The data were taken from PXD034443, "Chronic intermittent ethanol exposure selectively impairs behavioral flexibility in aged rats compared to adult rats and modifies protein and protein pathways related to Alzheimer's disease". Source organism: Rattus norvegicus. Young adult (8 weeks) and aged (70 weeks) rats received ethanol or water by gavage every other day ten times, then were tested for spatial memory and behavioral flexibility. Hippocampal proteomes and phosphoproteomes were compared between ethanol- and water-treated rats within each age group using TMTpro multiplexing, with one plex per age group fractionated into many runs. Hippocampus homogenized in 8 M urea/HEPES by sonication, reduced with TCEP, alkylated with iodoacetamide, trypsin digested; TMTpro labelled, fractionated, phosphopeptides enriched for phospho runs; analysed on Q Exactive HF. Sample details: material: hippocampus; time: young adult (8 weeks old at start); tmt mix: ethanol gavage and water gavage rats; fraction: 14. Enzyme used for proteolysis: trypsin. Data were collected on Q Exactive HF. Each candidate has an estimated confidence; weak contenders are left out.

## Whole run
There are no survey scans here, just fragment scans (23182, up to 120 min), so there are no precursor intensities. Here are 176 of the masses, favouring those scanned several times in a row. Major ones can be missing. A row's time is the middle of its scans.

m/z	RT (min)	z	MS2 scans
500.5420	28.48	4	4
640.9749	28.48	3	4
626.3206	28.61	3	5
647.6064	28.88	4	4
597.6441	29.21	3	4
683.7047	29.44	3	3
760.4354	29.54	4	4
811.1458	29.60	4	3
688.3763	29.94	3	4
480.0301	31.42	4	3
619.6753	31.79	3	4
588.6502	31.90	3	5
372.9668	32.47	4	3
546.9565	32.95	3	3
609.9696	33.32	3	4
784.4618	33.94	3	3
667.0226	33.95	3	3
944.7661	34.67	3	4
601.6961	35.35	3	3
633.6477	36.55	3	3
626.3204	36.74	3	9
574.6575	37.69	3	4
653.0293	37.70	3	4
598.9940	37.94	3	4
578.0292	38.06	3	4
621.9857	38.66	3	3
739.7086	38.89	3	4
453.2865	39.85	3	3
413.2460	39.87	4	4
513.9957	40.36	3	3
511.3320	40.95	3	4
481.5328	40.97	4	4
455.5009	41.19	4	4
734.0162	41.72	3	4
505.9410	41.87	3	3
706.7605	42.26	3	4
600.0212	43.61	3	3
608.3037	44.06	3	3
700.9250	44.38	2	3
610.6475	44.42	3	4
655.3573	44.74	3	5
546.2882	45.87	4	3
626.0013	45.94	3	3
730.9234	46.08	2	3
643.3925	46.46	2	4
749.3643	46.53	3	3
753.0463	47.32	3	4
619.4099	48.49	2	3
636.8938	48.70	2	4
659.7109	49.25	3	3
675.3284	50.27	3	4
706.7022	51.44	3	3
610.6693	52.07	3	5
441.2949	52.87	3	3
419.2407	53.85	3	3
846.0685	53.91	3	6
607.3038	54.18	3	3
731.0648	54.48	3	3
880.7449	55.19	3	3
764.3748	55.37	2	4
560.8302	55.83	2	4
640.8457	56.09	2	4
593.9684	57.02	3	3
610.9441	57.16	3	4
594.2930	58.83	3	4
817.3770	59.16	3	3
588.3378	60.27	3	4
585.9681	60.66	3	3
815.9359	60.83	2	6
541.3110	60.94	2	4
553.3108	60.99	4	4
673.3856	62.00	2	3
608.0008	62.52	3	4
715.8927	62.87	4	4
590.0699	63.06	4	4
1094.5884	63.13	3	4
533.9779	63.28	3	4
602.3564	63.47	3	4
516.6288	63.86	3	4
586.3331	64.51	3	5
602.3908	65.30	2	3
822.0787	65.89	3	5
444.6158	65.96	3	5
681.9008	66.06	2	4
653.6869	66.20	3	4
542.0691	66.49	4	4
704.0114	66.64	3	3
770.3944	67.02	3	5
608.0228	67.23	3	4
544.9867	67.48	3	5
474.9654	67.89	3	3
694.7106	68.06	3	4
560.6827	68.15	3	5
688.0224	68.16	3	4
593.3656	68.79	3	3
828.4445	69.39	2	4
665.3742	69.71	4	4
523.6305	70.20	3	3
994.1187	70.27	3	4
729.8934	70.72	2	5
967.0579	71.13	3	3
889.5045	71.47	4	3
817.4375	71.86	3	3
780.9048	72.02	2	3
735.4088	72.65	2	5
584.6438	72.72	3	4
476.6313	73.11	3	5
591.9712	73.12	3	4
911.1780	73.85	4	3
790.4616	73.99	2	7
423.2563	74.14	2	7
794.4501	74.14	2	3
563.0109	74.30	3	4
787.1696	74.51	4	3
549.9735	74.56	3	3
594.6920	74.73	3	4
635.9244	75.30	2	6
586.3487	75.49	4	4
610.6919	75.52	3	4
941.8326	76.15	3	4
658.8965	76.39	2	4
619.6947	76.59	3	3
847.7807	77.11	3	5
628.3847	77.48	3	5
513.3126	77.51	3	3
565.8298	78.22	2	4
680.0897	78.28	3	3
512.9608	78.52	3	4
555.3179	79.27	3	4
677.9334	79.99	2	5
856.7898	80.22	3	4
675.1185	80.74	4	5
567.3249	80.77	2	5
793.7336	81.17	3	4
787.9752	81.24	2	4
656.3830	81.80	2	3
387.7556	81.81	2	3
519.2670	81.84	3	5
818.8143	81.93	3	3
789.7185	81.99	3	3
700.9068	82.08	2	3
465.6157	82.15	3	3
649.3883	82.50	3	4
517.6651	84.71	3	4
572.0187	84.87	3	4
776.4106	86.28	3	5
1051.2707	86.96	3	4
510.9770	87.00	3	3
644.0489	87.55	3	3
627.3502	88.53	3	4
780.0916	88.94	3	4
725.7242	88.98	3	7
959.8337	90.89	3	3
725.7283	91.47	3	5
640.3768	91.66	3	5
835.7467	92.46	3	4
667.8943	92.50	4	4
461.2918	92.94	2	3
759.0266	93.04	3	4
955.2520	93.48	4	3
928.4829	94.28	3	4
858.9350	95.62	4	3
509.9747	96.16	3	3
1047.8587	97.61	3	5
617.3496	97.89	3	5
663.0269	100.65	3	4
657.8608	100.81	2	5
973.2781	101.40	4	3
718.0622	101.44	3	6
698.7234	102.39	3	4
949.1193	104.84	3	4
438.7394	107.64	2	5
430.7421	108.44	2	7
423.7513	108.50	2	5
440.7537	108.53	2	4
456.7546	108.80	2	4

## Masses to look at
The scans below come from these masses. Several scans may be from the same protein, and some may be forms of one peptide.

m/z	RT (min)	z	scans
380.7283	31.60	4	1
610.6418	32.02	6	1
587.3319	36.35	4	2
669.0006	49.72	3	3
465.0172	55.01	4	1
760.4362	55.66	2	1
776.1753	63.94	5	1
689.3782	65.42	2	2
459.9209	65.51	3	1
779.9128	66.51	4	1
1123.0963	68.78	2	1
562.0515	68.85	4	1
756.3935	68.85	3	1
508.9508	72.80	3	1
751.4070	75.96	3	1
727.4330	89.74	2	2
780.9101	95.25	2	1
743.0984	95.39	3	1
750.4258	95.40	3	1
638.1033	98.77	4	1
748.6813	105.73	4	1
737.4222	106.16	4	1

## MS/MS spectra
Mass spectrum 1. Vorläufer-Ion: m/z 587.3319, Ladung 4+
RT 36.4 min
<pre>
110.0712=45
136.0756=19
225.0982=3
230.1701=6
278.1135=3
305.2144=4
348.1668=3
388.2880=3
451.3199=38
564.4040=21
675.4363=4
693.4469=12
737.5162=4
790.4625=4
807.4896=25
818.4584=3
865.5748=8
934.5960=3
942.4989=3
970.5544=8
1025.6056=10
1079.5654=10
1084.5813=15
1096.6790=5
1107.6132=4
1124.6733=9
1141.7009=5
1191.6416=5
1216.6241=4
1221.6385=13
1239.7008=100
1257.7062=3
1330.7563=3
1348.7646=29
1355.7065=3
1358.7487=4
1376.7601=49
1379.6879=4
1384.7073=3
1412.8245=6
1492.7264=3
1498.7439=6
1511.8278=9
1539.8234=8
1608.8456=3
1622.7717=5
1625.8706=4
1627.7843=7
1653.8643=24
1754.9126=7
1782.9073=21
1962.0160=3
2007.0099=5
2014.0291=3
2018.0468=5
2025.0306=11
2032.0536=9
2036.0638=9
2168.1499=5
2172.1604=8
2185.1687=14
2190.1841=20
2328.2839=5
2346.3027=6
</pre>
Ion assignments: immonium H = 110.0712 | immonium Y = 136.0756 | int(YN) = 278.1135 | tag ion = 305.2144 | y1 = 451.3199 | y2 = 564.4040 | y3-H2O = 675.4363 | y3 = 693.4469 | b1 = 737.5162 | y4-NH3 = 790.4625 | y4 = 807.4896 | b2 = 865.5748 | y5 = 970.5544 | b3 = 1025.6056 | a4 = 1096.6790 | y6 = 1107.6132 | b4 = 1124.6733 | b5 = 1239.7008 | a6 = 1348.7646 | b6-H2O = 1358.7487 | b6 = 1376.7601 | a7 = 1511.8278 | b7 = 1539.8234 | a8 = 1625.8706 | b8 = 1653.8643 | a9 = 1754.9126 | b9 = 1782.9073 | prec = 2346.3027
Best candidate: (+304.21)-K(+304.21)QC(+57.02)VDHYNEIK(+304.21)
ID confidence: 0.99
Alternatives: n/a
Protein: NADH dehydrogenase [ubiquinone] 1 alpha subcomplex subunit 10, mitochondrial (Ndufa10, Q561S0)

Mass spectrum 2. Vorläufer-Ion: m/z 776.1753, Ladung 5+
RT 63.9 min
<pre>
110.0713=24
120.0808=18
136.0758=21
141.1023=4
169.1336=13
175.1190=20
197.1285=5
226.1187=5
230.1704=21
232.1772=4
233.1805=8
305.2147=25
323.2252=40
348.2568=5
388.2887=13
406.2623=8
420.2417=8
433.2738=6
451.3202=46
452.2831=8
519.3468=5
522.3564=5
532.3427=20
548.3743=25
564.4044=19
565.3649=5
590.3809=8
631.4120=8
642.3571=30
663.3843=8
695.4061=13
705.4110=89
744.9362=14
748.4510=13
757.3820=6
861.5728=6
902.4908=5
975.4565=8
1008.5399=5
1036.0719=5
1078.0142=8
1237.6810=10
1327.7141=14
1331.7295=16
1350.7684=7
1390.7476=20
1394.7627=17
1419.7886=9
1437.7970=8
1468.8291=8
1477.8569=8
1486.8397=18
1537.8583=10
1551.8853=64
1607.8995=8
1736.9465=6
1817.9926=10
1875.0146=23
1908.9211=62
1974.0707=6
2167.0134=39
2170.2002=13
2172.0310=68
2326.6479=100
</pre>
Ion assignments: immonium F = 120.0808 | immonium Y = 136.0758 | y1 = 175.1190 | tag ion = 305.2147 | a1 = 348.2568 | b2 = 433.2738 | b3 = 532.3427 | y5 = 642.3571 | b4 = 695.4061 | y6 = 757.3820 | y8 = 975.4565 | b8 = 1468.8291
Best candidate: (+304.21)-AGVYPEK(+304.21)DQAENEDGAQENTFSMDPQLER
ID confidence: 0.90
Alternatives: n/a
Protein: Dynamin-2 (Dnm2, P39052)

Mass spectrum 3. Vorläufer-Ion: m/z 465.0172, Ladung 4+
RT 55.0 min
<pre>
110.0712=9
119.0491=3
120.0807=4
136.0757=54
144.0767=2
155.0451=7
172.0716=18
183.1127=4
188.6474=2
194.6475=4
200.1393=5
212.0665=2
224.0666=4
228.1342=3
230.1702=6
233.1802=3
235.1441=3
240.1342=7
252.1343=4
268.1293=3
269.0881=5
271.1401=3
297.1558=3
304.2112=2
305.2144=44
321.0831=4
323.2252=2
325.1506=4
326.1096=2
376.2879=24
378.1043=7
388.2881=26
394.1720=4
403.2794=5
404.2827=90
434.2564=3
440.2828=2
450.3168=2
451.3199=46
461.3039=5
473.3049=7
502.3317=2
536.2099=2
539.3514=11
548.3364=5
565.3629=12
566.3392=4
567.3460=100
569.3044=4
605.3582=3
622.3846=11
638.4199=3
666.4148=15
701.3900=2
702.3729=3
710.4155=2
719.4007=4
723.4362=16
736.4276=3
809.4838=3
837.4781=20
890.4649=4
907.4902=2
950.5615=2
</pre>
Ion assignments: immonium Y = 136.0757 | int(GN-CO) = 144.0767 | int(GN) = 172.0716 | int(NL-CO) = 200.1393 | int(NL) = 228.1342 | int(VGN) = 271.1401 | tag ion = 305.2144 | a1 = 376.2879 | b1 = 404.2827 | y1 = 451.3199 | a2 = 539.3514 | y2-NH3 = 548.3364 | y2 = 565.3629 | b2 = 567.3460 | y3-NH3 = 605.3582 | y3 = 622.3846 | a3 = 638.4199 | b3 = 666.4148 | y4-NH3 = 719.4007 | b4 = 723.4362 | y4 = 736.4276 | a5 = 809.4838 | b5 = 837.4781 | y6-NH3 = 890.4649 | y6 = 907.4902 | b6 = 950.5615
Best candidate: (+304.21)-VYVGNLGNNGNK(+304.21)
ID confidence: 0.99
Alternatives: n/a
Protein: a variant or close relative of Serine/arginine-rich splicing factor 7 (Srsf7, A6H9R6)

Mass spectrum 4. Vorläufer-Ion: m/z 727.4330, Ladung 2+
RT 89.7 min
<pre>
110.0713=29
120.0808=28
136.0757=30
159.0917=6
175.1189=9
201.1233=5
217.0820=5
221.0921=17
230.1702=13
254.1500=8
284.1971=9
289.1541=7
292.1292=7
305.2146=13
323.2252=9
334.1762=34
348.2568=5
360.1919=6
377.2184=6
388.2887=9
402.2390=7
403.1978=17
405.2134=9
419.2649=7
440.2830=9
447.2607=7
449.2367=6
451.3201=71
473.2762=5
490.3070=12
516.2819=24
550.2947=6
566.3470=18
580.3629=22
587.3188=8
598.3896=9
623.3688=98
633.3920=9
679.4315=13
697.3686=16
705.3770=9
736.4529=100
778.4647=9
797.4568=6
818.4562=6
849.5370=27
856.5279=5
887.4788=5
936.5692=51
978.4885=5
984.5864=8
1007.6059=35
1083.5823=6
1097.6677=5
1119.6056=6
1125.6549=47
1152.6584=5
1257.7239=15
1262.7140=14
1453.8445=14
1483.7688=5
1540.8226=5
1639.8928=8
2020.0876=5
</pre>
Ion assignments: immonium Y = 136.0757 | int(SI) = 201.1233 | b2 = 221.0921 | int(GLL) = 284.1971 | tag ion = 305.2146 | b3 = 334.1762 | a4 = 419.2649 | b4 = 447.2607 | y1 = 451.3201 | y2 = 566.3470 | b6-H2O = 587.3188 | y3 = 623.3688 | y4 = 736.4529 | y5 = 849.5370 | y6 = 936.5692 | y7 = 1007.6059
Best candidate: YGLLASILGDK(+304.21)
ID confidence: 0.99
Alternatives: n/a
Protein: NADH dehydrogenase [ubiquinone] 1 alpha subcomplex subunit 10, mitochondrial (Ndufa10, Q561S0)

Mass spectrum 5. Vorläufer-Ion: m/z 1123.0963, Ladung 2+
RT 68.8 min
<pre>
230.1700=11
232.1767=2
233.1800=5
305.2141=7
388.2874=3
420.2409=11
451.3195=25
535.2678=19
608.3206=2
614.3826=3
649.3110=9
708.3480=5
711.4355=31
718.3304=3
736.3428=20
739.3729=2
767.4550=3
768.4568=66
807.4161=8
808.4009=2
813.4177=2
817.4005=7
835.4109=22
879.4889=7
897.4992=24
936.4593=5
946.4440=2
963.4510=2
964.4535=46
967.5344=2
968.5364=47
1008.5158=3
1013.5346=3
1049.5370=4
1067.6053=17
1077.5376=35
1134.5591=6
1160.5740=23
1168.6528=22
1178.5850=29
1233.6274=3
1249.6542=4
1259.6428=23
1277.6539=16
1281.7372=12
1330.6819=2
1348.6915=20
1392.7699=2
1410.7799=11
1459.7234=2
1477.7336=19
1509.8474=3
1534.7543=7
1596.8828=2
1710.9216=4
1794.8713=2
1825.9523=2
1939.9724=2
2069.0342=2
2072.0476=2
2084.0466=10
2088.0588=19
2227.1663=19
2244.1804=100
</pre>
Ion assignments: tag ion = 305.2141 | b1 = 420.2409 | y1 = 451.3195 | b2 = 535.2678 | y2 = 614.3826 | b3 = 649.3110 | a4 = 708.3480 | y3 = 711.4355 | b4-H2O = 718.3304 | b4 = 736.3428 | y4 = 768.4568 | a5 = 807.4161 | b5-H2O = 817.4005 | b5 = 835.4109 | y5-H2O = 879.4889 | y5 = 897.4992 | a6 = 936.4593 | b6-H2O = 946.4440 | b6 = 964.4535 | y6 = 968.5364 | a7 = 1049.5370 | y7 = 1067.6053 | b7 = 1077.5376 | b8-H2O = 1160.5740 | y8 = 1168.6528 | b8 = 1178.5850 | a9 = 1249.6542 | b9-H2O = 1259.6428 | b9 = 1277.6539 | y9 = 1281.7372 | b10-H2O = 1330.6819 | b10 = 1348.6915 | y10-H2O = 1392.7699 | y10 = 1410.7799 | b11-H2O = 1459.7234 | b11 = 1477.7336 | y11 = 1509.8474 | b12 = 1534.7543 | y12 = 1596.8828 | y13 = 1710.9216 | b14 = 1794.8713 | y14 = 1825.9523
Best candidate: (+304.21)-DDNSVELTVAEGPYK(+304.21)
ID confidence: 0.99
Alternatives: n/a
Protein: Glucosidase II alpha subunit (Ganab, D3ZAN3)

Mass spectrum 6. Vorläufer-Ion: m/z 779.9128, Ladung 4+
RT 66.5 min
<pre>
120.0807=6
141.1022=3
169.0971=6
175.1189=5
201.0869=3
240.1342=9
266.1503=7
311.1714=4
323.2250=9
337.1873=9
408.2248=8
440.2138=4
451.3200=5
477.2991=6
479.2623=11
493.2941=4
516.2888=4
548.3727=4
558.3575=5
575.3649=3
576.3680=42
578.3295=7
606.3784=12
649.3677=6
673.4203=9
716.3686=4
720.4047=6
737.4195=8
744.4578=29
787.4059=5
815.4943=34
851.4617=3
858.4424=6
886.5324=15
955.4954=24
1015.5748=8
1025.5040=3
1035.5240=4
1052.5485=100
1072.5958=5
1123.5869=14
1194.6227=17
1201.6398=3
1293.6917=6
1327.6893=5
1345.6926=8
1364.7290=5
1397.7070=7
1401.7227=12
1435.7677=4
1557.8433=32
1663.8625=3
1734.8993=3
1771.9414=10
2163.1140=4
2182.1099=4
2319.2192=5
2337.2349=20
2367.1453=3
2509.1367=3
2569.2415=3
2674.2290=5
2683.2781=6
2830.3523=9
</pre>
Ion assignments: int(PA-CO) = 141.1022 | int(PA) = 169.0971 | y1 = 175.1189 | int(AE) = 201.0869 | int(PAA) = 240.1342 | int(PPA) = 266.1503 | int(PAAA) = 311.1714 | int(PPAA) = 337.1873 | int(PPAAA) = 408.2248 | int(PAAAE) = 440.2138 | b2 = 477.2991 | int(PPAAAA) = 479.2623 | y6 = 516.2888 | a3 = 548.3727 | b3-H2O = 558.3575 | b3 = 576.3680 | b4 = 673.4203 | y8 = 716.3686 | b5 = 744.4578 | y9 = 787.4059 | b6 = 815.4943 | y10 = 858.4424 | b7 = 886.5324 | y11 = 955.4954 | b8 = 1015.5748 | y12-NH3 = 1035.5240 | y12 = 1052.5485 | b9 = 1072.5958 | y13 = 1123.5869 | y14 = 1194.6227 | b10 = 1201.6398 | y15 = 1293.6917 | b12-H2O = 1327.6893 | b12 = 1345.6926 | y16 = 1364.7290 | y17 = 1435.7677 | b16-H2O = 1663.8625 | b17-H2O = 1734.8993 | y21 = 1771.9414
Best candidate: (+304.21)-ATVPAAAEGEGSPPAAAAVAAPPAAAEVGGGAR
ID confidence: 0.99
Alternatives: n/a
Protein: Ankyrin repeat domain-containing protein 17 (Ankrd17, A0A8I6AAR9)

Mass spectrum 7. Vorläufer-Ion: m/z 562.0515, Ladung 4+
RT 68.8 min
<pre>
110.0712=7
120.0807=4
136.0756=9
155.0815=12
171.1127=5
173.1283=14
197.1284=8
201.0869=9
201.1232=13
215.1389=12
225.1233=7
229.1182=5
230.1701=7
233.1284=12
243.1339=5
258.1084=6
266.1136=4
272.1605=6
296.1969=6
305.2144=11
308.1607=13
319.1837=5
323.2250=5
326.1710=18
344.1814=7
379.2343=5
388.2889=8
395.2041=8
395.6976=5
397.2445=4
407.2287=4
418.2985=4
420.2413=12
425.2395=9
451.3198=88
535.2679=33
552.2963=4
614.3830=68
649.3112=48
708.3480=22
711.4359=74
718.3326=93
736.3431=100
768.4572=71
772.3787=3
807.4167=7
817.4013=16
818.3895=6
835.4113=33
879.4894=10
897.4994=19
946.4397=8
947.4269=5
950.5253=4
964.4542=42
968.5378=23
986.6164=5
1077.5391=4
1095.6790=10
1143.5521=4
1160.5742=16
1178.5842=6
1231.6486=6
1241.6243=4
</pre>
Same neutral mass as scan 5, in a different charge state and at about the same time. Shared peaks include scan 5's b7, b8, y1, y2, y3, y4, y5 and y6.
Ion assignments: immonium Y = 136.0756 | int(GP) = 155.0815 | int(VA) = 171.1127 | int(TV-CO) = 173.1283 | int(LT-H2O) = 197.1284 | int(AE) = 201.0869 | int(TV) = 201.1232 | int(LT) = 215.1389 | int(EL-H2O) = 225.1233 | int(VE) = 229.1182 | int(EL) = 243.1339 | int(AEG) = 258.1084 | int(TVA) = 272.1605 | tag ion = 305.2144 | int(ELT-H2O) = 326.1710 | int(ELT) = 344.1814 | b1 = 420.2413 | y1 = 451.3198 | b2 = 535.2679 | y2 = 614.3830 | b3 = 649.3112 | a4 = 708.3480 | y3 = 711.4359 | b4-H2O = 718.3326 | b4 = 736.3431 | y4 = 768.4572 | a5 = 807.4167 | b5-H2O = 817.4013 | b5-NH3 = 818.3895 | b5 = 835.4113 | y5-H2O = 879.4894 | y5 = 897.4994 | b6-H2O = 946.4397 | b6-NH3 = 947.4269 | y6-H2O = 950.5253 | b6 = 964.4542 | y6 = 968.5378 | b7 = 1077.5391 | b8-H2O = 1160.5742 | b8 = 1178.5842
Best candidate: (+304.21)-DDNSVELTVAEGPYK(+304.21)
ID confidence: 0.99
Alternatives: n/a
Protein: Glucosidase II alpha subunit (Ganab, D3ZAN3)

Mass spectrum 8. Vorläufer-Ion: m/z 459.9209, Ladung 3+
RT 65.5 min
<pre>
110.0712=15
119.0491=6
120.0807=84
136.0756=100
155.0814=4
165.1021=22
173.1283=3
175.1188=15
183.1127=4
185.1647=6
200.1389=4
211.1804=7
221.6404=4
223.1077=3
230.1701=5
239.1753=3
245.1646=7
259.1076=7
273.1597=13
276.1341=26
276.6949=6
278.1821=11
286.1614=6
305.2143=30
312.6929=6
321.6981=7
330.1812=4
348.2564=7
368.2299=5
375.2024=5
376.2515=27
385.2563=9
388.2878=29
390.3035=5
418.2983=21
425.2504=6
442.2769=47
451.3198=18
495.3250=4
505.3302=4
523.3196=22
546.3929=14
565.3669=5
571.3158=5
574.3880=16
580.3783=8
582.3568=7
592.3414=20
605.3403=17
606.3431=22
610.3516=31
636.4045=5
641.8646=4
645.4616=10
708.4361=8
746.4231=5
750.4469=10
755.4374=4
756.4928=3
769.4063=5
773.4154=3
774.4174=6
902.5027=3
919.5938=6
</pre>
Ion assignments: immonium F = 120.0807 | immonium Y = 136.0756 | int(GP) = 155.0814 | y1 = 175.1188 | y4(2+) = 221.6404 | tag ion = 305.2143 | a1 = 348.2564 | y3-NH3 = 368.2299 | b1 = 376.2515 | y3 = 385.2563 | y4-NH3 = 425.2504 | y4 = 442.2769 | a2 = 495.3250 | b2 = 523.3196 | a3 = 582.3568 | b3-H2O = 592.3414 | y5 = 605.3403 | b3 = 610.3516 | b4 = 773.4154
Best candidate: (+304.21)-AFSYYGPLR
ID confidence: 0.99
Alternatives: n/a
Protein: Serine/arginine-rich splicing factor 7 (Srsf7, A6H9R6)

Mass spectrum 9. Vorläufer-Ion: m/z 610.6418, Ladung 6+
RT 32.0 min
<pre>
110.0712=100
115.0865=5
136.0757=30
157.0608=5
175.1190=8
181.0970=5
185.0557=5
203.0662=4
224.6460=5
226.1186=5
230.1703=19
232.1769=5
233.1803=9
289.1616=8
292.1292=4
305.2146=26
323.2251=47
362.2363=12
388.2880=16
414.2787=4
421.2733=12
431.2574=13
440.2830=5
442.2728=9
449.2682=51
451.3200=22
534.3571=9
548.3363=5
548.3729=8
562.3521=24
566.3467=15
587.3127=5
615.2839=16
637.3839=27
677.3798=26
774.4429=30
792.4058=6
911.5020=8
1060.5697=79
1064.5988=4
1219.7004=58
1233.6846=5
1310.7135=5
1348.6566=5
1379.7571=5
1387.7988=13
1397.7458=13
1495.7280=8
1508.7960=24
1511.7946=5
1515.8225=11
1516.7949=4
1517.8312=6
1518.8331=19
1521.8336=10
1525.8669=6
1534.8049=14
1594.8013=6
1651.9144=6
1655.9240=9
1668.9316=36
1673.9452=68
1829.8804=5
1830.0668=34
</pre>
Ion assignments: immonium H = 110.0712 | tag ion = 305.2146 | b1 = 362.2363 | a2 = 421.2733 | b2-H2O = 431.2574 | b2 = 449.2682 | y1 = 451.3200 | a3 = 534.3571 | y2-H2O = 548.3363 | b3 = 562.3521 | y2 = 566.3467 | y13(3+) = 587.3127 | y3 = 637.3839 | b4 = 677.3798 | y4 = 774.4429 | int(DDEK(+304.21)) = 792.4058 | y5 = 911.5020 | y9 = 1310.7135 | y10 = 1397.7458 | y11-H2O = 1516.7949 | y11 = 1534.8049
Best candidate: (+304.21)-GSLDSDNDDEK(+304.21)DPQHSLNATHHADK(+304.21)
ID confidence: 0.98
Alternatives: n/a
Protein: Isoform 3 of Electrogenic sodium bicarbonate cotransporter 1 (Slc4a4, Q9JI66-3) (or a close relative)

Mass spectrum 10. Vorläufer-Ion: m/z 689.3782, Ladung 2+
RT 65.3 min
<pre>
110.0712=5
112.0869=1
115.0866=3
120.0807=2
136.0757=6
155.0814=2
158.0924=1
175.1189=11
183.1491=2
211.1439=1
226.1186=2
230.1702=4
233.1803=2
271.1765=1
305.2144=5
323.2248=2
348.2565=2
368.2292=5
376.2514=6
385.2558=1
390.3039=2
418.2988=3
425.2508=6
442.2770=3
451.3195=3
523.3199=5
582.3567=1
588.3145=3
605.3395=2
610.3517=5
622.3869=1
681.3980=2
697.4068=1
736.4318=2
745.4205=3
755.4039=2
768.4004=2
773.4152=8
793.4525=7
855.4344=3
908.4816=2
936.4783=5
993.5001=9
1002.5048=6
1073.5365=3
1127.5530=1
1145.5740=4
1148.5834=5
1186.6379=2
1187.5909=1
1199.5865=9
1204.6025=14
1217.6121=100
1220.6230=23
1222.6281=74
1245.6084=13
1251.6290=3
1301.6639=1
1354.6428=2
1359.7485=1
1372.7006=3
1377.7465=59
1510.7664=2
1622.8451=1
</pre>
The same neutral mass as scan 8, in a different charge state and at about the same time. The peaks in common include that scan's b1, b2, b3, b4, y1, y3, y4 and y5.
Ion assignments: immonium R-NH3 = 112.0869 | immonium F = 120.0807 | immonium Y = 136.0757 | y1-NH3 = 158.0924 | y1 = 175.1189 | y2-NH3 = 271.1765 | tag ion = 305.2144 | a1 = 348.2565 | y3-NH3 = 368.2292 | b1 = 376.2514 | y3 = 385.2558 | y4-NH3 = 425.2508 | y4 = 442.2770 | b2 = 523.3199 | a3 = 582.3567 | y5-NH3 = 588.3145 | y5 = 605.3395 | b3 = 610.3517 | a4 = 745.4205 | b4-H2O = 755.4039 | y6 = 768.4004 | b4 = 773.4152 | y7 = 855.4344 | a5 = 908.4816 | b5 = 936.4783 | b6 = 993.5001 | y8 = 1002.5048 | prec = 1377.7465
Best candidate: (+304.21)-AFSYYGPLR
ID confidence: 0.99
Alternatives: n/a
Protein: Serine/arginine-rich splicing factor 7 (Srsf7, A6H9R6)

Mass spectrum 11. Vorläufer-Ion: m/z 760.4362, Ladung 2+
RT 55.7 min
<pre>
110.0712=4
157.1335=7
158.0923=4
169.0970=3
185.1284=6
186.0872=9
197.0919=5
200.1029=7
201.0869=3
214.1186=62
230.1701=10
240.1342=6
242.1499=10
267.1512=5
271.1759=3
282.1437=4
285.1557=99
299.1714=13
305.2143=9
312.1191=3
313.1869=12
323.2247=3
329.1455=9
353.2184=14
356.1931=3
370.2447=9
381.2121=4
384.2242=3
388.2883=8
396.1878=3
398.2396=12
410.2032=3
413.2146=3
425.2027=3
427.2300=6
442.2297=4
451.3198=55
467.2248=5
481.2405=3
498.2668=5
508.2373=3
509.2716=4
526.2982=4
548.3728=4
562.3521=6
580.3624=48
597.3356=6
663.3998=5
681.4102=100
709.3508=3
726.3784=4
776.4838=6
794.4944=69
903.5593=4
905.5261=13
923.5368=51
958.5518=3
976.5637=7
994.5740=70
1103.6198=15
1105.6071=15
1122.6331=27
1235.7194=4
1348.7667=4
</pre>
Ion assignments: int(AL-CO) = 157.1335 | int(NA-CO) = 158.0923 | int(AL) = 185.1284 | int(NA) = 186.0872 | b2-NH3 = 197.0919 | int(QA) = 200.1029 | int(AE) = 201.0869 | b2 = 214.1186 | int(LQ) = 242.1499 | b3 = 285.1557 | int(NAL) = 299.1714 | tag ion = 305.2143 | int(ALQ) = 313.1869 | int(QAE) = 329.1455 | a4 = 370.2447 | b4-NH3 = 381.2121 | int(ALQA) = 384.2242 | b4 = 398.2396 | int(NALQ) = 427.2300 | int(LQAE) = 442.2297 | y1 = 451.3198 | b5-NH3 = 509.2716 | b5 = 526.2982 | y2-H2O = 562.3521 | y2 = 580.3624 | b6 = 597.3356 | y3-H2O = 663.3998 | y3 = 681.4102 | b7-NH3 = 709.3508 | b7 = 726.3784 | y4-H2O = 776.4838 | y4 = 794.4944 | y5-H2O = 905.5261 | y5 = 923.5368 | y6-H2O = 976.5637 | y6 = 994.5740 | y7-NH3 = 1105.6071 | y7 = 1122.6331 | y8 = 1235.7194
Best candidate: VNALQAELTEK(+304.21)
ID confidence: 0.99
Alternatives: n/a
Protein: ERC protein 2 (Erc2, Q8K3M6)

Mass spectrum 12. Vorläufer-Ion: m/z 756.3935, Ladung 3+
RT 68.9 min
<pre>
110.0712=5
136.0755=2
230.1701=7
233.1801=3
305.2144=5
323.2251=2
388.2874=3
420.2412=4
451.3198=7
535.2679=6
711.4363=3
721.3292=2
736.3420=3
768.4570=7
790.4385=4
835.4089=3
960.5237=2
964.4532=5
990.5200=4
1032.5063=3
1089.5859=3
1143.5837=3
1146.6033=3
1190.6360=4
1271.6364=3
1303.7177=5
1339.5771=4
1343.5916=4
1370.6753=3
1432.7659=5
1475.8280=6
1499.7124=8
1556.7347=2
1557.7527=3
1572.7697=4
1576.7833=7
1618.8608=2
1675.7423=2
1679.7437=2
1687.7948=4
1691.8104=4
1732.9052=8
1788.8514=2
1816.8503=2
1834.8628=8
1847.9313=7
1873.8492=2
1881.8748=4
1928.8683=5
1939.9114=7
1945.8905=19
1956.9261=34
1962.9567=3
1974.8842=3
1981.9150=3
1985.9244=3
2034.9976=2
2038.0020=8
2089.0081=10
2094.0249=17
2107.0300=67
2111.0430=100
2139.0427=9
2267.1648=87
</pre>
Compared with scan 5, the neutral mass is about 21.98 Da heavier. The peaks in common include that scan's b1, b2, b4, b5, b6, y1, y3 and y4. Moved by the same mass: scan 5's b11 to 1499.7124, b12 to 1556.7347, b14 to 1816.8503, y6 to 990.5200, y7 to 1089.5859.
Ion assignments: immonium Y = 136.0755 | tag ion = 305.2144 | b1 = 420.2412 | y1 = 451.3198 | b2 = 535.2679 | y3 = 711.4363 | b4 = 736.3420 | y4 = 768.4570 | b5 = 835.4089 | b6 = 964.4532 | y6 = 990.5200 | y7 = 1089.5859 | y8 = 1190.6360 | y9 = 1303.7177 | y10 = 1432.7659 | b11 = 1499.7124 | b12 = 1556.7347 | y12 = 1618.8608 | y13 = 1732.9052 | a14 = 1788.8514 | b14 = 1816.8503 | y14 = 1847.9313 | prec = 2267.1648
Best candidate: (+304.21)-DDNSVELTVAEGPYK(+304.21) with a sodium ion in place of a proton (+21.982 Da) (unlocalised)
ID confidence: 0.90
Alternatives: n/a
Protein: Glucosidase II alpha subunit (Ganab, D3ZAN3)

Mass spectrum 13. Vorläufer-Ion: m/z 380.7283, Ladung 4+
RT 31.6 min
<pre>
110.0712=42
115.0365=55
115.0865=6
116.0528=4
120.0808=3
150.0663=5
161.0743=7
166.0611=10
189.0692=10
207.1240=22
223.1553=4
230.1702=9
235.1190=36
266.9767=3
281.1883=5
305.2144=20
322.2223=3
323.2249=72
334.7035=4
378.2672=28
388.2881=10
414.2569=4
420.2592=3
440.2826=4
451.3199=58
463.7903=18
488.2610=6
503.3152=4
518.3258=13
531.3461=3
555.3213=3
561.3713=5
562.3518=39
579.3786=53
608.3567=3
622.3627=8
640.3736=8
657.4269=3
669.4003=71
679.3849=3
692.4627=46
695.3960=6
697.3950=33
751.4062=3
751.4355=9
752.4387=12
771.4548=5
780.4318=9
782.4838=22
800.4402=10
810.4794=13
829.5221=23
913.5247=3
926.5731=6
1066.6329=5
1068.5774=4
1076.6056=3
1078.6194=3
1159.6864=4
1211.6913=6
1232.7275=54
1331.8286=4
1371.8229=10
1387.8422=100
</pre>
Ion assignments: immonium H = 110.0712 | tag ion = 305.2144 | y1 = 451.3199 | y5(2+) = 463.7903 | y2-H2O = 561.3713 | y2-NH3 = 562.3518 | y2 = 579.3786 | y3 = 692.4627 | y4 = 829.5221 | y5 = 926.5731 | y7-H2O = 1066.6329
Best candidate: (+304.21)-MGTPHLQK(+304.21)
ID confidence: 0.99
Alternatives: n/a
Protein: Dynamin-2 (Dnm2, P39052) (or a close relative)

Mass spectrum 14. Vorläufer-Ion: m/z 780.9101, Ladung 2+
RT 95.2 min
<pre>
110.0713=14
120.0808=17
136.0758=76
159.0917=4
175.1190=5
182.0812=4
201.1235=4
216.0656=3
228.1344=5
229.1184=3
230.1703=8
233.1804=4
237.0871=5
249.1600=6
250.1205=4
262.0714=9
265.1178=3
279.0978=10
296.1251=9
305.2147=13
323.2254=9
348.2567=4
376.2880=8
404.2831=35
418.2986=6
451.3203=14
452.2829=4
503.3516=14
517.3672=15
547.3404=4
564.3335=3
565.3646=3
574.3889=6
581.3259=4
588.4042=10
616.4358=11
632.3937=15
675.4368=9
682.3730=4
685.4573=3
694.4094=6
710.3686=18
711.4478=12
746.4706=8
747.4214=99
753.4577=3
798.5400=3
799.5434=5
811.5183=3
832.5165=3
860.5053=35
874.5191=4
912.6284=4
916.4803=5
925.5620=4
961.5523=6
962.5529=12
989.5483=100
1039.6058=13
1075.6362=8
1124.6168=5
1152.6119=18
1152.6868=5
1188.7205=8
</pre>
Ion assignments: immonium Y = 136.0758 | y1 = 182.0812 | int(VE-CO) = 201.1235 | int(LN) = 228.1344 | int(VE) = 229.1184 | y2-NH3 = 279.0978 | y2 = 296.1251 | tag ion = 305.2147 | a1 = 376.2880 | b1 = 404.2831 | b2 = 503.3516 | b3 = 632.3937 | b4 = 747.4214 | a5 = 832.5165 | b5 = 860.5053 | a6 = 961.5523 | b6 = 989.5483 | a7 = 1124.6168 | b7 = 1152.6119
Best candidate: (+304.21)-VVEDIEYLNY
ID confidence: 0.99
Alternatives: n/a
Protein: NADH dehydrogenase [ubiquinone] 1 alpha subcomplex subunit 10, mitochondrial (Ndufa10, Q561S0)

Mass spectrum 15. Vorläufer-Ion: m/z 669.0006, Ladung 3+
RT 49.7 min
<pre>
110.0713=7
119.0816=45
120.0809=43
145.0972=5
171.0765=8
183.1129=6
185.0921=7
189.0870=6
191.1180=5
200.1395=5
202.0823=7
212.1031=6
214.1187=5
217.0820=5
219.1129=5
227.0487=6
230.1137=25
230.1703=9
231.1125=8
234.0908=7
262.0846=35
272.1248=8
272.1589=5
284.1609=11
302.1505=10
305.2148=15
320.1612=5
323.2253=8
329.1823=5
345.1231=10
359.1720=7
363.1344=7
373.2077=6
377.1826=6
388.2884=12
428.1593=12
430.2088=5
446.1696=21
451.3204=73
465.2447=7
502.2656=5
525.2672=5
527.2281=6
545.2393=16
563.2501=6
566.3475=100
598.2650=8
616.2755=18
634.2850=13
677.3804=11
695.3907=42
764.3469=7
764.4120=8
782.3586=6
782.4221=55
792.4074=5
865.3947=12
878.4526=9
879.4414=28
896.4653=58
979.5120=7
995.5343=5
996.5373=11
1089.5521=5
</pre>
Ion assignments: immonium F = 120.0809 | int(SE-CO) = 189.0870 | int(AF-CO) = 191.1180 | int(NS) = 202.0823 | int(TQ-H2O) = 212.1031 | int(VN) = 214.1187 | int(SE) = 217.0820 | int(AF) = 219.1129 | int(TQ) = 230.1137 | a2 = 234.0908 | b2 = 262.0846 | int(TVA) = 272.1589 | int(AFT-H2O) = 302.1505 | tag ion = 305.2148 | int(AFT) = 320.1612 | int(TQV) = 329.1823 | b3-H2O = 345.1231 | int(FTQ-H2O) = 359.1720 | b3 = 363.1344 | int(TTVA) = 373.2077 | int(FTQ) = 377.1826 | b4-H2O = 446.1696 | y1 = 451.3204 | b5-H2O = 545.2393 | b5 = 563.2501 | y2 = 566.3475 | b6-H2O = 616.2755 | b6 = 634.2850 | y3-H2O = 677.3804 | y3 = 695.3907 | y4-H2O = 764.4120 | y4 = 782.4221 | y5-H2O = 878.4526 | y5-NH3 = 879.4414 | y5 = 896.4653 | y6 = 995.5343
Best candidate: TC(+57.02)TTVAFTQVNSEDK(+304.21)
ID confidence: 0.99
Alternatives: n/a
Protein: Large ribosomal subunit protein eL8 (Rpl7a, P62425)

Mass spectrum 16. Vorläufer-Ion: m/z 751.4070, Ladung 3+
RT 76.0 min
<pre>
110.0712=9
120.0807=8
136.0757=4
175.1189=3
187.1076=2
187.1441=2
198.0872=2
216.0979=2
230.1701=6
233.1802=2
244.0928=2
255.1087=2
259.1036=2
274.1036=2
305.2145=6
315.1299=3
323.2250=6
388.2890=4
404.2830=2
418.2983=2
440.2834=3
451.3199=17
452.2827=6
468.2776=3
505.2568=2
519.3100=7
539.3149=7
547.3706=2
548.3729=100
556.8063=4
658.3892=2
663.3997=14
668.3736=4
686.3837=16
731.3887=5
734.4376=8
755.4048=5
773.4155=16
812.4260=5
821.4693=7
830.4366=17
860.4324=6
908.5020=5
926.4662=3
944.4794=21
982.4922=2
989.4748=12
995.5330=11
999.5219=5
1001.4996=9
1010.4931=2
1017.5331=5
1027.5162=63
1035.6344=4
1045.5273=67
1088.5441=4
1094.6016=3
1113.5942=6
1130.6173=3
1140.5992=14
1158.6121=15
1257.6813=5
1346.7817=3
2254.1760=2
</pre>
Ion assignments: immonium F = 120.0807 | int(VS) = 187.1076 | int(NT-H2O) = 198.0872 | int(NT) = 216.0979 | int(SGN) = 259.1036 | int(SAD) = 274.1036 | tag ion = 305.2145 | y1 = 451.3199 | b1 = 452.2827 | b2 = 539.3149 | y2 = 548.3729 | a3 = 658.3892 | y3 = 663.3997 | b3-H2O = 668.3736 | b3 = 686.3837 | y4 = 734.4376 | b4-H2O = 755.4048 | b4 = 773.4155 | b5-H2O = 812.4260 | y5 = 821.4693 | b5 = 830.4366 | y6 = 908.5020 | b6-H2O = 926.4662 | b6 = 944.4794 | y7 = 995.5330 | a7 = 1017.5331 | b7-H2O = 1027.5162 | b7 = 1045.5273 | y8 = 1094.6016 | a8 = 1130.6173 | b8-H2O = 1140.5992 | b8 = 1158.6121 | b9 = 1257.6813
Best candidate: (+304.21)-FSFSGNTLVSSSADPK(+304.21)
ID confidence: 0.99
Alternatives: n/a
Protein: Glucosidase II alpha subunit (Ganab, D3ZAN3)

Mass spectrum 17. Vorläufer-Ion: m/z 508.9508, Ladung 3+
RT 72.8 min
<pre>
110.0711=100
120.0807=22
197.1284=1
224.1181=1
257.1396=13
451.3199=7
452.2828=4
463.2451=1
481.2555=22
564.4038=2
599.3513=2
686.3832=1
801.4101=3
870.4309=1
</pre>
Ion assignments: immonium F = 120.0807 | y1 = 451.3199 | b1 = 452.2828 | y2 = 564.4038 | b2 = 599.3513 | b3 = 686.3832 | b4 = 801.4101
Best candidate: (+304.21)-FFSDC(+57.02)LK(+304.21)
ID confidence: 0.99
Alternatives: n/a
Protein: Inactive dipeptidyl peptidase 10 (Dpp10, Q6Q629)

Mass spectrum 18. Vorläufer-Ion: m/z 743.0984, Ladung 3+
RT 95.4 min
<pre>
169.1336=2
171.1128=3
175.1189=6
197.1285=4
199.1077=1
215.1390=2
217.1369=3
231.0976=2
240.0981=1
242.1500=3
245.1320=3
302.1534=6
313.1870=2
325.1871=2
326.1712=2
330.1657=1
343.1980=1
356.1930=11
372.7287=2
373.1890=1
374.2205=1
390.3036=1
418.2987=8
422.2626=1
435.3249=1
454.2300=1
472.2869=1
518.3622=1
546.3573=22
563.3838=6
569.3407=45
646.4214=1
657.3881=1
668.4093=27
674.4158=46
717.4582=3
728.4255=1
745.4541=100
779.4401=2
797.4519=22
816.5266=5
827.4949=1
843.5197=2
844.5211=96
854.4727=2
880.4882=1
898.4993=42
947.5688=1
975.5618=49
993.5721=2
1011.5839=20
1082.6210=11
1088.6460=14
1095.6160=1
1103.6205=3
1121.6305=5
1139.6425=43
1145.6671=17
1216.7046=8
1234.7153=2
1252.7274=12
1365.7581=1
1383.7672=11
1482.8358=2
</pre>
Ion assignments: int(VP-CO) = 169.1336 | int(AV) = 171.1128 | y1 = 175.1189 | int(VP) = 197.1285 | int(PT) = 199.1077 | int(LT) = 215.1390 | int(ML-CO) = 217.1369 | int(TE) = 231.0976 | int(LGA) = 242.1500 | int(ML) = 245.1320 | int(AVM) = 302.1534 | int(EVP) = 326.1712 | int(TEV) = 330.1657 | int(GALT) = 343.1980 | y3-NH3 = 356.1930 | int(MLGA) = 373.1890 | a1 = 390.3036 | b1 = 418.2987 | y4 = 472.2869 | a2 = 518.3622 | b2 = 546.3573 | y5 = 569.3407 | a3 = 646.4214 | b3-NH3 = 657.3881 | y6 = 668.4093 | b3 = 674.4158 | a4 = 717.4582 | b4-NH3 = 728.4255 | b4 = 745.4541 | y7-H2O = 779.4401 | y7 = 797.4519 | a5 = 816.5266 | b5-NH3 = 827.4949 | b5 = 844.5211 | y8-H2O = 880.4882 | y8 = 898.4993 | a6 = 947.5688 | b6 = 975.5618 | y9-H2O = 993.5721 | y9 = 1011.5839 | y10 = 1082.6210 | b7 = 1088.6460 | y11-H2O = 1121.6305 | y11 = 1139.6425 | b8 = 1145.6671 | b9 = 1216.7046 | y12-H2O = 1234.7153 | y12 = 1252.7274 | y13-H2O = 1365.7581 | y13 = 1383.7672 | y14 = 1482.8358
Best candidate: (+304.21)-LQQAVMLGALTEVPVPTR
ID confidence: 0.99
Alternatives: n/a
Protein: Isoform 3 of Electrogenic sodium bicarbonate cotransporter 1 (Slc4a4, Q9JI66-3) (or a close relative)

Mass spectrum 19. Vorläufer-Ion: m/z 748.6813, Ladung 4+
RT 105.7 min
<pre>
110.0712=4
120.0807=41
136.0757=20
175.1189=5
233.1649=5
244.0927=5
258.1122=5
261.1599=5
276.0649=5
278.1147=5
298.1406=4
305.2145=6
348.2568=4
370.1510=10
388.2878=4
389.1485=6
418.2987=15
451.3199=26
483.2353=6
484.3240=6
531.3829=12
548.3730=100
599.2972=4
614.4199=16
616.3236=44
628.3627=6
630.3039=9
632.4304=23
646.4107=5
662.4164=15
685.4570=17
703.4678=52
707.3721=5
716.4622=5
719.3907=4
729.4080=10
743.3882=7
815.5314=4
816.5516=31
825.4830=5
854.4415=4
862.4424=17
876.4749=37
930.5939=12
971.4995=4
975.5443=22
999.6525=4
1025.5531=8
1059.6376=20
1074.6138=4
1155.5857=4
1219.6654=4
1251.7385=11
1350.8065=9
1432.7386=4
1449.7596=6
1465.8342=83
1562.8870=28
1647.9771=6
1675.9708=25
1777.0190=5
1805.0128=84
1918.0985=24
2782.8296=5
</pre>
Ion assignments: immonium H = 110.0712 | immonium F = 120.0807 | y1 = 175.1189 | int(FL-CO) = 233.1649 | int(FL) = 261.1599 | tag ion = 305.2145 | a1 = 348.2568 | y5-NH3 = 599.2972 | y5 = 616.3236 | b4 = 716.4622 | y6 = 729.4080 | b5 = 815.5314 | y7 = 876.4749 | y8 = 975.5443 | b7 = 999.6525 | y9 = 1074.6138 | b9 = 1251.7385 | b10 = 1350.8065 | b11 = 1465.8342 | b12 = 1562.8870 | a13 = 1647.9771 | b13 = 1675.9708 | a14 = 1777.0190 | b14 = 1805.0128 | b15 = 1918.0985
Best candidate: (+304.21)-AQLVVIAHDVDPIELVVFLPALC(+57.02)R
ID confidence: 0.99
Alternatives: n/a
Protein: Large ribosomal subunit protein eL8 (Rpl7a, P62425)

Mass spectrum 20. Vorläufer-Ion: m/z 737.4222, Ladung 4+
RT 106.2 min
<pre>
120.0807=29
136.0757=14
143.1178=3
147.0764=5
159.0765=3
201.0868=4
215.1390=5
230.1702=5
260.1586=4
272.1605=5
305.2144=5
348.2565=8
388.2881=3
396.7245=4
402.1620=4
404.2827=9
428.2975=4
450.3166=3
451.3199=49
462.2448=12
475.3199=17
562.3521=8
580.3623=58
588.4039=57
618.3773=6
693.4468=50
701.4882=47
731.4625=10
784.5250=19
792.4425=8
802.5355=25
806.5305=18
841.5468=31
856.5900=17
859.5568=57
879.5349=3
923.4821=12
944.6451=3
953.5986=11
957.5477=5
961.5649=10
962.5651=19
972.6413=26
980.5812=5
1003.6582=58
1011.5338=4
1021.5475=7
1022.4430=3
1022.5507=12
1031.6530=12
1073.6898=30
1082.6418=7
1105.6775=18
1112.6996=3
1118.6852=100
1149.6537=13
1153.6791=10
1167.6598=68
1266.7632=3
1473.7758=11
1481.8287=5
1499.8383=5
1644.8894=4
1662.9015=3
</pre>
Ion assignments: immonium F = 120.0807 | immonium Y = 136.0757 | int(TG) = 159.0765 | int(AE) = 201.0868 | int(IT) = 215.1390 | int(ITG) = 272.1605 | tag ion = 305.2144 | int(TGQD) = 402.1620 | b1 = 404.2827 | y1 = 451.3199 | b2 = 475.3199 | y2-H2O = 562.3521 | y2 = 580.3623 | b3 = 588.4039 | y3 = 693.4468 | b4 = 701.4882 | b5-H2O = 784.5250 | b5 = 802.5355 | y4 = 806.5305 | b6-H2O = 841.5468 | b6 = 859.5568 | a7 = 944.6451 | y5 = 953.5986 | b7 = 972.6413 | b8 = 1073.6898 | y6 = 1082.6418 | b9-H2O = 1112.6996 | y7 = 1153.6791 | y8 = 1266.7632 | b13-H2O = 1499.8383 | b14-H2O = 1662.9015
Best candidate: (+304.21)-VALITGITGQDGSYLAEFLLEK(+304.21)
ID confidence: 0.99
Alternatives: n/a
Protein: GDP-mannose 4,6 dehydratase (Gmds, F7FFK9)

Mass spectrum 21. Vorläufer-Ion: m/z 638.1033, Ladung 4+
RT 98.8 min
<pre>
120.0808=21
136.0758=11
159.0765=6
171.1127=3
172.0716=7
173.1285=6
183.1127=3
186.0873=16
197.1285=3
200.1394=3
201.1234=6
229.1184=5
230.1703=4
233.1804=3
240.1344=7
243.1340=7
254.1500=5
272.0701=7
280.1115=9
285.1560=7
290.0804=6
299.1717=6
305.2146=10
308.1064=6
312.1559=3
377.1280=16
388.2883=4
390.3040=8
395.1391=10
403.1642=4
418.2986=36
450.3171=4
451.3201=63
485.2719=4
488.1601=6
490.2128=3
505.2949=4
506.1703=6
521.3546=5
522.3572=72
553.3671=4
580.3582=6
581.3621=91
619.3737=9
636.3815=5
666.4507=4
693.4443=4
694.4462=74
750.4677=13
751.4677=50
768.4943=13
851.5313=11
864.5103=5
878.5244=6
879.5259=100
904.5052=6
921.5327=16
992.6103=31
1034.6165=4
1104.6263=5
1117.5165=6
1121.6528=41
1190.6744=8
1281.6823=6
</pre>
Ion assignments: immonium F = 120.0808 | immonium Y = 136.0758 | int(LG) = 171.1127 | int(GN) = 172.0716 | int(SL-CO) = 173.1285 | int(SL-H2O) = 183.1127 | int(GQ) = 186.0873 | int(SL) = 201.1234 | int(LD) = 229.1184 | int(LE) = 243.1340 | int(EC(+57.02)-H2O) = 272.0701 | int(C(+57.02)F-CO) = 280.1115 | int(LGN) = 285.1560 | int(EC(+57.02)) = 290.0804 | int(LGQ) = 299.1717 | tag ion = 305.2146 | int(C(+57.02)F) = 308.1064 | int(C(+57.02)FS-H2O) = 377.1280 | a1 = 390.3040 | int(C(+57.02)FS) = 395.1391 | int(LEC(+57.02)) = 403.1642 | b1 = 418.2986 | y1 = 451.3201 | y2 = 522.3572 | a2 = 553.3671 | b2 = 581.3621 | y3-H2O = 619.3737 | a3 = 666.4507 | b3 = 694.4462 | y4 = 750.4677 | b4 = 751.4677 | a5 = 851.5313 | y5 = 864.5103 | b5 = 879.5259 | y6-NH3 = 904.5052 | y6 = 921.5327 | b6 = 992.6103 | y7 = 1034.6165 | b7-NH3 = 1104.6263 | b7 = 1121.6528 | b8 = 1281.6823
Best candidate: (+304.21)-IYLGQLEC(+57.02)FSLGNLDAK(+304.21)
ID confidence: 0.99
Alternatives: n/a
Protein: GDP-mannose 4,6 dehydratase (Gmds, F7FFK9)

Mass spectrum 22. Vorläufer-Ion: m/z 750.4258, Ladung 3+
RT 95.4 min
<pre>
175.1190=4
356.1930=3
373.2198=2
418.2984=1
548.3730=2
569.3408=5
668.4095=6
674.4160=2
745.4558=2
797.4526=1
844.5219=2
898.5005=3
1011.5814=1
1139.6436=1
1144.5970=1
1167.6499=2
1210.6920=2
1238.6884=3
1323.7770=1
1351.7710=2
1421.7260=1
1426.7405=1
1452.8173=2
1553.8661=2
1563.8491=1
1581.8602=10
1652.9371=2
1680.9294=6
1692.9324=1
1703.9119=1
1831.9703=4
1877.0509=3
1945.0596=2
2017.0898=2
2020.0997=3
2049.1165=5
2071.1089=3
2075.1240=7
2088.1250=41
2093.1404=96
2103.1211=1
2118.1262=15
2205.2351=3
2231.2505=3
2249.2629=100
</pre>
Ion assignments: nothing assigned
Best candidate: no reliable match

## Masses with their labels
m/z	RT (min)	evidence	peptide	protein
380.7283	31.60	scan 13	(+304.21)-MGTPHLQK(+304.21)	Dnm2 (or a close relative)
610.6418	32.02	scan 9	(+304.21)-GSLDSDNDDEK(+304.21)DPQHSLNATHHADK(+304.21)	Slc4a4 (or a close relative)
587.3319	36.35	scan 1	(+304.21)-K(+304.21)QC(+57.02)VDHYNEIK(+304.21)	Ndufa10
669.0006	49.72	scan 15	TC(+57.02)TTVAFTQVNSEDK(+304.21)	Rpl7a
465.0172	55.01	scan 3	(+304.21)-VYVGNLGNNGNK(+304.21)	a variant or close relative of Srsf7
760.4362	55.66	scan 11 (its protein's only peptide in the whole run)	VNALQAELTEK(+304.21)	Erc2 (rests on one peptide)
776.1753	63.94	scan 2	(+304.21)-AGVYPEK(+304.21)DQAENEDGAQENTFSMDPQLER	Dnm2
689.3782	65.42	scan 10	(+304.21)-AFSYYGPLR	Srsf7
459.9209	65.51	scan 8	(+304.21)-AFSYYGPLR	Srsf7
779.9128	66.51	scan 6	(+304.21)-ATVPAAAEGEGSPPAAAAVAAPPAAAEVGGGAR	Ankrd17
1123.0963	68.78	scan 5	(+304.21)-DDNSVELTVAEGPYK(+304.21)	Ganab
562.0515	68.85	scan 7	(+304.21)-DDNSVELTVAEGPYK(+304.21)	Ganab
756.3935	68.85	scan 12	(+304.21)-DDNSVELTVAEGPYK(+304.21) with a sodium ion in place of a proton (+21.982 Da) (unlocalised)	Ganab
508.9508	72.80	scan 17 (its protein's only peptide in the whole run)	(+304.21)-FFSDC(+57.02)LK(+304.21)	Dpp10 (rests on one peptide)
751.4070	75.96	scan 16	(+304.21)-FSFSGNTLVSSSADPK(+304.21)	Ganab
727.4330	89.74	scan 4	YGLLASILGDK(+304.21)	Ndufa10
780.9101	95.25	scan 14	(+304.21)-VVEDIEYLNY	Ndufa10
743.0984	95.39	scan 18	(+304.21)-LQQAVMLGALTEVPVPTR	Slc4a4 (or a close relative)
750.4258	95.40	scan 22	unknown	-
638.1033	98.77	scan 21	(+304.21)-IYLGQLEC(+57.02)FSLGNLDAK(+304.21)	Gmds
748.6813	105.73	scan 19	(+304.21)-AQLVVIAHDVDPIELVVFLPALC(+57.02)R	Rpl7a
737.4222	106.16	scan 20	(+304.21)-VALITGITGQDGSYLAEFLLEK(+304.21)	Gmds

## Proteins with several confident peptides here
- Scans 1, 4 and 14: 3 peptides of NADH dehydrogenase [ubiquinone] 1 alpha subcomplex subunit 10, mitochondrial (Ndufa10, Q561S0). These scans cover residues 38-48, 181-191 and 269-278 of its 355 residues.
- Scans 2 and 13: 2 peptides of Dynamin-2 (Dnm2, P39052). These scans cover residues 272-279 and 623-651 of its 870 residues. 1 of the peptides could also come from a close relative.
- Scans 3, 8 and 10: 2 peptides of Serine/arginine-rich splicing factor 7 (Srsf7, A6H9R6) or of its close relatives.
- Scans 5, 7, 12 and 16: 2 peptides of Glucosidase II alpha subunit (Ganab, D3ZAN3). These scans cover residues 134-148 and 887-902 of its 966 residues.
- Scans 9 and 18: 2 peptides of Isoform 3 of Electrogenic sodium bicarbonate cotransporter 1 (Slc4a4, Q9JI66-3). These scans cover residues 305-322 and 1025-1049 of its 1094 residues. Each could also come from a close relative.
- Scans 15 and 19: 2 peptides of Large ribosomal subunit protein eL8 (Rpl7a, P62425). These scans cover residues 152-175 and 198-212 of its 266 residues.
- Scans 20 and 21: 2 peptides of GDP-mannose 4,6 dehydratase (Gmds, F7FFK9). These scans cover residues 25-46 and 230-246 of its 372 residues.